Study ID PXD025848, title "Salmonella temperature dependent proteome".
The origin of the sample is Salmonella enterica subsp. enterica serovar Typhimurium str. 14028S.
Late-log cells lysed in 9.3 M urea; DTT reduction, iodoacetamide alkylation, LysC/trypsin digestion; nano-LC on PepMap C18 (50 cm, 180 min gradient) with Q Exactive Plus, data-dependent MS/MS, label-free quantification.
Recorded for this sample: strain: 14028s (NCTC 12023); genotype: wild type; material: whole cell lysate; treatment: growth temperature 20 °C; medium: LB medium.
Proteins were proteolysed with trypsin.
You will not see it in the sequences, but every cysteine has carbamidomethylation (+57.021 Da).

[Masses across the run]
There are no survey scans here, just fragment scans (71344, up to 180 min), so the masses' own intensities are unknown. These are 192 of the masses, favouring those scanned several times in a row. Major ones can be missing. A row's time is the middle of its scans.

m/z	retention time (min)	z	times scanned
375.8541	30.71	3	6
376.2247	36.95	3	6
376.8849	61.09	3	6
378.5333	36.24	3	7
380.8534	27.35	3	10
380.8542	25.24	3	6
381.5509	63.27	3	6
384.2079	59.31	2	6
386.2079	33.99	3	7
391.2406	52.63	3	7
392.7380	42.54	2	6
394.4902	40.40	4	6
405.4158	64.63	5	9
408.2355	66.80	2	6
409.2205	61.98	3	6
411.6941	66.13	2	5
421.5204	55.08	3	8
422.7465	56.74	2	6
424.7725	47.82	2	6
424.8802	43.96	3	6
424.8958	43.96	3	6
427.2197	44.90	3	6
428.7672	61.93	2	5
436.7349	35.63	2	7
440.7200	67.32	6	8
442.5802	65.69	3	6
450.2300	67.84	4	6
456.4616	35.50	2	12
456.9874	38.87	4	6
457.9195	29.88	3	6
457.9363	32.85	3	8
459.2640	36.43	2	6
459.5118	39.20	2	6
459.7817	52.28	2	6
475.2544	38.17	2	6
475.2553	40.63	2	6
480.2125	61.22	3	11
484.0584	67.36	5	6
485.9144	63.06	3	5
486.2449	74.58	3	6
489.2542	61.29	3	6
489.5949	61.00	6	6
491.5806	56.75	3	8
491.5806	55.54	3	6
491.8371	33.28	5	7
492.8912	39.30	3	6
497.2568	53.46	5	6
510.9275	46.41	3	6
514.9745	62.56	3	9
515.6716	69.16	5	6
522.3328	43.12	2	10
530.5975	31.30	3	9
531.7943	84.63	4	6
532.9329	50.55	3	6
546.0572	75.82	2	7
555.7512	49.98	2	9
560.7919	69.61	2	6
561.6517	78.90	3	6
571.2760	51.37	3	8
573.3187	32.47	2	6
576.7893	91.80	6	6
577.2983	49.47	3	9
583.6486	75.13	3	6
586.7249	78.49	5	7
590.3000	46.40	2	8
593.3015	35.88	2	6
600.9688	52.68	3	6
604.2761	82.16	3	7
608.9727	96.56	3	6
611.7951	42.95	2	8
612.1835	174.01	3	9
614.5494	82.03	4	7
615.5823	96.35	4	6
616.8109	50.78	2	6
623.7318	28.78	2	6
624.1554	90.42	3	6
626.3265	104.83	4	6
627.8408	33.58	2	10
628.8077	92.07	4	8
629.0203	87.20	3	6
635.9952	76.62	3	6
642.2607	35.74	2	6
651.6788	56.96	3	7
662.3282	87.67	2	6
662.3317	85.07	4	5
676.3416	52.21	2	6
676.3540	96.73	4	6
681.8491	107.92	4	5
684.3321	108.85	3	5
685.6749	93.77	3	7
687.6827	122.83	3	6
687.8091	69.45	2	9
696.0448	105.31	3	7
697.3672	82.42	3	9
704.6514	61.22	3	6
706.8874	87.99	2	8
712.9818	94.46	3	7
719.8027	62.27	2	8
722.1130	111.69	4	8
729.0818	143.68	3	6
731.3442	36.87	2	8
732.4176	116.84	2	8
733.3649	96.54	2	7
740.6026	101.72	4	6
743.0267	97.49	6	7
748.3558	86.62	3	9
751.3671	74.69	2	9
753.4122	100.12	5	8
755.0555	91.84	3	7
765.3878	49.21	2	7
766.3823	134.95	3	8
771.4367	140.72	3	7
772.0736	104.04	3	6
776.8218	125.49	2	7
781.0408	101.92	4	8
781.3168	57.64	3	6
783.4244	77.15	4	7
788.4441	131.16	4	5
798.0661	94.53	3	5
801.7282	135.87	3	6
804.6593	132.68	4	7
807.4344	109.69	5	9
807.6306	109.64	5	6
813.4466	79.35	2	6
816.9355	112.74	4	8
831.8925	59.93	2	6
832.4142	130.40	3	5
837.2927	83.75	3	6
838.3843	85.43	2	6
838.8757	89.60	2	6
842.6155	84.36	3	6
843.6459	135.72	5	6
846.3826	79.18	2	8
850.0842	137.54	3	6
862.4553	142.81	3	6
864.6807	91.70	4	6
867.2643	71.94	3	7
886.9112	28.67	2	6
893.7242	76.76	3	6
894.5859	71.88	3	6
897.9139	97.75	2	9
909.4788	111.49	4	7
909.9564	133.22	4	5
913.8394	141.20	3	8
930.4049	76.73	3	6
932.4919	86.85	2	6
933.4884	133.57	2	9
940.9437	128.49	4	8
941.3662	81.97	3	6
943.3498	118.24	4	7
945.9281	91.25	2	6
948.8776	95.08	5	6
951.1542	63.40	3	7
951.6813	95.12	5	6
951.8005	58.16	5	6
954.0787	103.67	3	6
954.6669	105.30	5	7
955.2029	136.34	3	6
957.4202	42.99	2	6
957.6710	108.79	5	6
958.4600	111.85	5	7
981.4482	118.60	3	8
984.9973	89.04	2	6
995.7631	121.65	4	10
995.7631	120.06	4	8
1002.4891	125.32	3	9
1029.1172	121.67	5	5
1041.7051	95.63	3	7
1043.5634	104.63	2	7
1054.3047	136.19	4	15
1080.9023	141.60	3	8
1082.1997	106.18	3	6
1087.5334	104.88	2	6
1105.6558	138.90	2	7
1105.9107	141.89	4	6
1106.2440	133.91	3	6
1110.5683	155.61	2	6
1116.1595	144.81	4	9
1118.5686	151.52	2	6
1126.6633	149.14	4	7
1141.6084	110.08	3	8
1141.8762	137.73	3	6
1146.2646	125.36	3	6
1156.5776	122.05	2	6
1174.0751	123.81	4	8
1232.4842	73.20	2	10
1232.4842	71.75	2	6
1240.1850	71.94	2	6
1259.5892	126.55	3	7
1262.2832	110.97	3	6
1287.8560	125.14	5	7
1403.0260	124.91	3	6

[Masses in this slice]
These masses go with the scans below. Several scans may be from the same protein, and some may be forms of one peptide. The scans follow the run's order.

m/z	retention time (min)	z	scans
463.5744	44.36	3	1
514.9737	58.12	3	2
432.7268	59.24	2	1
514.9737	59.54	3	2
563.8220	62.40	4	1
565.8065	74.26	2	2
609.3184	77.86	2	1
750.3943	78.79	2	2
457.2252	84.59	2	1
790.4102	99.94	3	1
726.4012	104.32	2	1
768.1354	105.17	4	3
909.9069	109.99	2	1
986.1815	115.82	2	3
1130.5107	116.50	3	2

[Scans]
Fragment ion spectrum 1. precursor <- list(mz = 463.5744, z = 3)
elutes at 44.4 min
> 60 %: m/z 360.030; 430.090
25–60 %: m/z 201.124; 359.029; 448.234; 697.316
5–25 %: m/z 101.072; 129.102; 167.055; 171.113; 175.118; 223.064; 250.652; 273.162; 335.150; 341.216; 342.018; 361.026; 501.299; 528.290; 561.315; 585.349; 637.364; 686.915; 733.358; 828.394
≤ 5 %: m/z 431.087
Fragment matches: 175.118 y1 | 335.150 y2 | 448.234 y3 | 561.315 y4 | 733.358 y6 | 528.290 b6 | 828.394 b9 | 101.072 imm Q
Candidate: SVRGGAQGDLLCR (near certain, 99%)

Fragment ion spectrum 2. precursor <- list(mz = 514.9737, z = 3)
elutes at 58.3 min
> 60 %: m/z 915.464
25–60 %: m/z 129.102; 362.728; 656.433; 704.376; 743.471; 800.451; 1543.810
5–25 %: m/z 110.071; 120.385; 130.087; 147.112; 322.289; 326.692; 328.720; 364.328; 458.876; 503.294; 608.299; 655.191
Fragment matches: 147.112 y1 | 656.433 y6 | 328.720 y6^2 | 743.471 y7 | 800.451 b7 | 129.102 y1-H2O | 130.087 y1-NH3 | 326.692 b6-NH3^2
Candidate: KRPLSSMSPTIVVK (toss-up, 60%) / anything else (toss-up, 40%)

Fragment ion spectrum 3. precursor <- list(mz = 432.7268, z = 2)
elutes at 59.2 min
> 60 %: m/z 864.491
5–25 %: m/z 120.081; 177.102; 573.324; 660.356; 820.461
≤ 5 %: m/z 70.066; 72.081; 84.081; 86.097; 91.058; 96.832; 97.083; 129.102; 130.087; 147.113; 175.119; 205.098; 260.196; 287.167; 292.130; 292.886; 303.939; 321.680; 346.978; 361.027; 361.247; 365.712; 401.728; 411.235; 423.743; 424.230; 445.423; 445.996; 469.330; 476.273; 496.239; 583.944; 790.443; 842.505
Fragment matches: 147.113 y1 | 260.196 y2 | 361.247 y3 | 476.273 y4 | 573.324 y5 | 287.167 y5^2 | 660.356 y6 | 205.098 b2 | 292.130 b3 | 129.102 y1-H2O | 130.087 y1-NH3 | 321.680 y6-H2O^2 | 177.102 a2 | 70.066 imm P | 84.081 imm K-NH3 | 86.097 imm L/I | 120.081 imm F
Candidate: GFSPDTLK (toss-up, 50%) / GFSPDTIK (toss-up, 50%)
I/L variants: identical fragment masses.

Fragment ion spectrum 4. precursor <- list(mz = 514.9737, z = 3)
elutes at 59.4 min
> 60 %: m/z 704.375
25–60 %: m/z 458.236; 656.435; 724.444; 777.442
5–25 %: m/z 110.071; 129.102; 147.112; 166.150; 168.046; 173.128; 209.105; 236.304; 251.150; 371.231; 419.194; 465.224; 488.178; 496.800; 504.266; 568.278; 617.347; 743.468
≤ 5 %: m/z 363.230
Fragment matches: 147.112 y1 | 173.128 y3^2 | 656.435 y6 | 743.468 y7 | 129.102 y1-H2O | 363.230 y7-H2O^2
Candidate: KRPLSSMSPTIVVK (very likely, 90%)

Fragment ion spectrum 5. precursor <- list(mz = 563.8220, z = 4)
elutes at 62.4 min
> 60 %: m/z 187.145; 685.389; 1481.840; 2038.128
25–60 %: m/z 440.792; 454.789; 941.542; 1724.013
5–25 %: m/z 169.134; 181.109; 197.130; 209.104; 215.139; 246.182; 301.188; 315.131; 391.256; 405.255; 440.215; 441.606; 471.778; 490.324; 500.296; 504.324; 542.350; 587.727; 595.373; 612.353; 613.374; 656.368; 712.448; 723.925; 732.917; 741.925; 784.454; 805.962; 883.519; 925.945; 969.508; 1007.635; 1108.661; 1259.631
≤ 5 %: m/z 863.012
Fragment matches: 301.188 y3 | 941.542 y9 | 805.962 y15^2 | 1724.013 y16 | 2038.128 y19 | 215.139 b2 | 656.368 b12^2 | 197.130 b2-H2O | 187.145 a2 | 315.131 int(ADQ)
Candidate: TLADQIDINKAKPSSQIKPGK (very likely, 90%)
Apparently also in the isolation window: SRVAKAPVVVPAGVDVK [z=3] - 246.182 y2 | 613.374 b6 | 685.389 y7 | 784.454 y8 | 883.519 y9 | 1007.635 b10

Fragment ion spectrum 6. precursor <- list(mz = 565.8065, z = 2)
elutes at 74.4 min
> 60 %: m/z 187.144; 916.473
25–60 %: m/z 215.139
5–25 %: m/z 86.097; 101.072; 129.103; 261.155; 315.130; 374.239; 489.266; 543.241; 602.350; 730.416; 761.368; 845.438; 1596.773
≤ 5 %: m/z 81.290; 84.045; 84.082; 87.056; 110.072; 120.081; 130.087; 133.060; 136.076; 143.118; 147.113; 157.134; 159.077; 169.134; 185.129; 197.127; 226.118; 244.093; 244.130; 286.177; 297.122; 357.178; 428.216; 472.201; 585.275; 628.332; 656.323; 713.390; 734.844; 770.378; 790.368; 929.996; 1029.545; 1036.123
Compared with scan 5, this peptide measures about 1121.66 Da lighter. The peaks in common include that scan's b2. Moved by the same mass: that scan's y16 to 602.350 (y5 here), y19 to 916.473 (y8 here).
Fragment matches: 147.113 y1 | 261.155 y2 | 374.239 y3 | 489.266 y4 | 602.350 y5 | 730.416 y6 | 845.438 y7 | 916.473 y8 | 1029.545 y9 | 215.139 b2 | 286.177 b3 | 129.103 y1-H2O | 130.087 y1-NH3 | 244.130 y2-NH3 | 713.390 y6-NH3 | 197.127 b2-H2O | 187.144 a2 | 157.134 int(LA-CO) | 185.129 int(LA) | 244.093 int(DQ) | 315.130 int(ADQ) | 357.178 int(DQI) | 428.216 int(LADQ) | 472.201 int(DQID) | 84.045 imm Q-NH3 | 84.082 imm K-NH3 | 86.097 imm L/I | 87.056 imm N | 101.072 imm Q
Candidate: TLADQIDINK (near certain, 99%)

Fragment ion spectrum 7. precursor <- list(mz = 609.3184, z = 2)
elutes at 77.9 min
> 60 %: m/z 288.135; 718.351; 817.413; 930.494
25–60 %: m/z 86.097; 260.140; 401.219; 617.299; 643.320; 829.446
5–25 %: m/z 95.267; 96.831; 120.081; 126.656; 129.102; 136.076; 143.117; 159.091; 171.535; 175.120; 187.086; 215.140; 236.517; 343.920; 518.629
Fragment matches: 175.120 y1 | 617.299 y7 | 718.351 y8 | 817.413 y9 | 930.494 y10 | 288.135 b2 | 401.219 b3 | 260.140 a2 | 86.097 imm L/I | 159.091 imm W
Candidate: TWLVTGSPGGSR (very likely, 90%)

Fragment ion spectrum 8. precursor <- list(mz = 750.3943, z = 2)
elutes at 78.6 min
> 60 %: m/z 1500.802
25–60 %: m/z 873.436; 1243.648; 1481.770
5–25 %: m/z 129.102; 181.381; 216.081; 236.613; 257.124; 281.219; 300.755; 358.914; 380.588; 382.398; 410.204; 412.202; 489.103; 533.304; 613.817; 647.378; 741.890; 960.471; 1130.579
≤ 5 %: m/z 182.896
Fragment matches: 533.304 y5 | 873.436 y8 | 960.471 y9 | 1130.579 y11 | 1243.648 y12 | 257.124 b2 | 613.817 y12-NH3^2 | 410.204 b4-NH3
Candidate: QQLGLSPQDSLGTR (very likely, 90%)

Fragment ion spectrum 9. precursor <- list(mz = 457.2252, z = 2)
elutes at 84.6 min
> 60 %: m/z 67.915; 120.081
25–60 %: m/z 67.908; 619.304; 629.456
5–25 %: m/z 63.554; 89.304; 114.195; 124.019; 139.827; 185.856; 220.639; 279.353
Fragment matches: 619.304 y5 | 120.081 imm F
Candidate: FFDDLTR (toss-up, 55%) / anything else (toss-up, 45%)

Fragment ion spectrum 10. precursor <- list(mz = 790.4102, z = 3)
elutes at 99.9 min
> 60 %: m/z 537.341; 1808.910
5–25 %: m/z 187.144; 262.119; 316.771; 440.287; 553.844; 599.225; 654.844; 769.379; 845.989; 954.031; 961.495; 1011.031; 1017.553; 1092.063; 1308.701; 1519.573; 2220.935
Fragment matches: 1017.553 y10 | 1308.701 y13 | 654.844 y13^2 | 769.379 y15^2 | 1808.910 y18 | 961.495 y19^2 | 1092.063 y21^2 | 262.119 int(FN)
Candidate: SVFNIGTLDNPGHADNVASVTLK (very likely, 90%)

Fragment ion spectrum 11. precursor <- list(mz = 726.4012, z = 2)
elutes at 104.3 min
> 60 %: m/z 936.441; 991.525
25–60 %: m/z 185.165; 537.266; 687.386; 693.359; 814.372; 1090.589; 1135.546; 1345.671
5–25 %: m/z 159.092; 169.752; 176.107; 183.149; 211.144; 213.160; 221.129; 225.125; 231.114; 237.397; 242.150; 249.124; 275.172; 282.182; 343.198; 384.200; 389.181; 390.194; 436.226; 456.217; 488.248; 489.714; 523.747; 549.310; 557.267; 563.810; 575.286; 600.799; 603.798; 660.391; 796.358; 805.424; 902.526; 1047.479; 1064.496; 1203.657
Fragment matches: 436.226 y4 | 549.310 y5 | 805.424 y7 | 991.525 y9 | 1090.589 y10 | 1203.657 y11 | 249.124 b2 | 231.114 b2-H2O | 221.129 a2
Candidate: FTLVSVQQLSMAK (toss-up, 55%) / FTLVSVQQLAM[+15.9949]AK (toss-up, 45%)
More than one peptide fits the precursor and some of the fragments.
Apparently also in the isolation window: IQTESWSPLAQGGEGVFDQK [z=3] - 242.150 b2 | 275.172 y2 | 343.198 b3 | 537.266 y4 | 693.359 y6 | 936.441 y9 | 1064.496 y10 | 1135.546 y11 | 1345.671 y13

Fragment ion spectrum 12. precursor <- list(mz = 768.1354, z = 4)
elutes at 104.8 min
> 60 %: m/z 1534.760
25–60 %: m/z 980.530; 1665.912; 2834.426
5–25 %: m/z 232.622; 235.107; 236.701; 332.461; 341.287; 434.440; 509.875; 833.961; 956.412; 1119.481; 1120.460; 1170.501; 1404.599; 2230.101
Fragment matches: 980.530 y8 | 1665.912 y14 | 235.107 b2 | 956.412 b8 | 1119.481 b9 | 1404.599 b12
Candidate: YAYADRSEYLGDPDFVKVPWQALTHK (toss-up, 60%) / anything else (toss-up, 40%)

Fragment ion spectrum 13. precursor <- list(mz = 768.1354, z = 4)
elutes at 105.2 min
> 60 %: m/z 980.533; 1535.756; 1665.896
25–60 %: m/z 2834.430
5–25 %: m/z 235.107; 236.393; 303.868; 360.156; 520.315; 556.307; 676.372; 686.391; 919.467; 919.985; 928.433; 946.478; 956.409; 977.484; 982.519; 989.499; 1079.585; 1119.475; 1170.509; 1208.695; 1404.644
Fragment matches: 980.533 y8 | 1079.585 y9 | 1665.896 y14 | 919.467 y16^2 | 235.107 b2 | 956.409 b8 | 1119.475 b9 | 360.156 int(PDF)
Candidate: YAYADRSEYLGDPDFVKVPWQALTHK (very likely, 90%)

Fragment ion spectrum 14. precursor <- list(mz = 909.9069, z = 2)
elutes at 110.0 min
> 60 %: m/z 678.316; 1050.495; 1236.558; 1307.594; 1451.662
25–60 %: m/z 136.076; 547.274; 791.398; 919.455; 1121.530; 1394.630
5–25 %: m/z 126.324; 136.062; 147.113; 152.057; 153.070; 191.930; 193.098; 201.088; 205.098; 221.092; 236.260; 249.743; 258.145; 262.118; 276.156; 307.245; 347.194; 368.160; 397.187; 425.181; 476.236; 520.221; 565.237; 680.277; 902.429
Fragment matches: 147.113 y1 | 276.156 y2 | 347.194 y3 | 476.236 y4 | 547.274 y5 | 678.316 y6 | 791.398 y7 | 919.455 y8 | 1050.495 y9 | 1121.530 y10 | 1236.558 y11 | 1307.594 y12 | 1394.630 y13 | 1451.662 y14 | 221.092 b2 | 368.160 b3 | 425.181 b4 | 258.145 y2-H2O | 902.429 y8-NH3 | 565.237 b6-H2O | 680.277 b7-H2O | 193.098 a2 | 397.187 a4 | 201.088 int(AE) | 205.098 int(GF) | 262.118 int(GFG) | 136.076 imm Y
Candidate: YGFGSADAMQIMAEAEK (near certain, 99%)

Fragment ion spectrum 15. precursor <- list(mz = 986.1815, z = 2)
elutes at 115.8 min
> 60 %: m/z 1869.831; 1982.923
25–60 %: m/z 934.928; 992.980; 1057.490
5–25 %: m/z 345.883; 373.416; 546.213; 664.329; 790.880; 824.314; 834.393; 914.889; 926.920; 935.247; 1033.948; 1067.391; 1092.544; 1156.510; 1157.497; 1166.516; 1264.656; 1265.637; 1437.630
Fragment matches: none
Candidate: unassigned

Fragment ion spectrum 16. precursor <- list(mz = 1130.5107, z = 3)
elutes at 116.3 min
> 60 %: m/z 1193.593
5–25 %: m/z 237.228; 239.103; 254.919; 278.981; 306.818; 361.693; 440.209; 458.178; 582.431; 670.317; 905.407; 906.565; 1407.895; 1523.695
Fragment matches: 239.103 y2 | 1193.593 y11 | 1523.695 y15 | 905.407 b9 | 458.178 b5-H2O | 670.317 int(PRSVDD)
Candidate: EAMGSTQSIMVGPDGELYGASDPRSVDDLTAGY (toss-up, 60%) / anything else (toss-up, 40%)

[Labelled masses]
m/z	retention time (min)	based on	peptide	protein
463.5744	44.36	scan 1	SVRGGAQGDLLCR	dnaJ
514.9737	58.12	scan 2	KRPLSSMSPTIVVK (uncertain)	ggt, if the peptide is right
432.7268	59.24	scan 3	GFSPDTLK (I or L uncertain)	ggt
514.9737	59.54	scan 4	KRPLSSMSPTIVVK	ggt
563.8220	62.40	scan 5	TLADQIDINKAKPSSQIKPGK	ggt
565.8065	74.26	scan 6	TLADQIDINK	ggt
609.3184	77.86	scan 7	TWLVTGSPGGSR	ggt
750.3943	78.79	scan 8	QQLGLSPQDSLGTR	lpoB
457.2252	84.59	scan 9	FFDDLTR (uncertain)	dnaJ, if the peptide is right
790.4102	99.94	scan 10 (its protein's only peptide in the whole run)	SVFNIGTLDNPGHADNVASVTLK	DUF2303 family protein (A0A0F6B337) (rests on one peptide)
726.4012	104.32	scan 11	FTLVSVQQLSMAK (uncertain)	lpoB, if the peptide is right
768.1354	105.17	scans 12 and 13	YAYADRSEYLGDPDFVKVPWQALTHK	ggt
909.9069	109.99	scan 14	YGFGSADAMQIMAEAEK	ggt
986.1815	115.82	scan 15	unknown	-
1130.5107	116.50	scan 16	EAMGSTQSIMVGPDGELYGASDPRSVDDLTAGY (uncertain)	ggt, if the peptide is right

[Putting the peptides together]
- Scans 3, 4, 5, 6, 7, 13 and 14: 7 peptides of Glutathione hydrolase proenzyme (ggt, A0A0F6B816). These scans cover residues 315-357, 362-382, 458-471, 475-486 and 528-535 of its 580 residues. Scans 2, 12 and 16 may belong here too.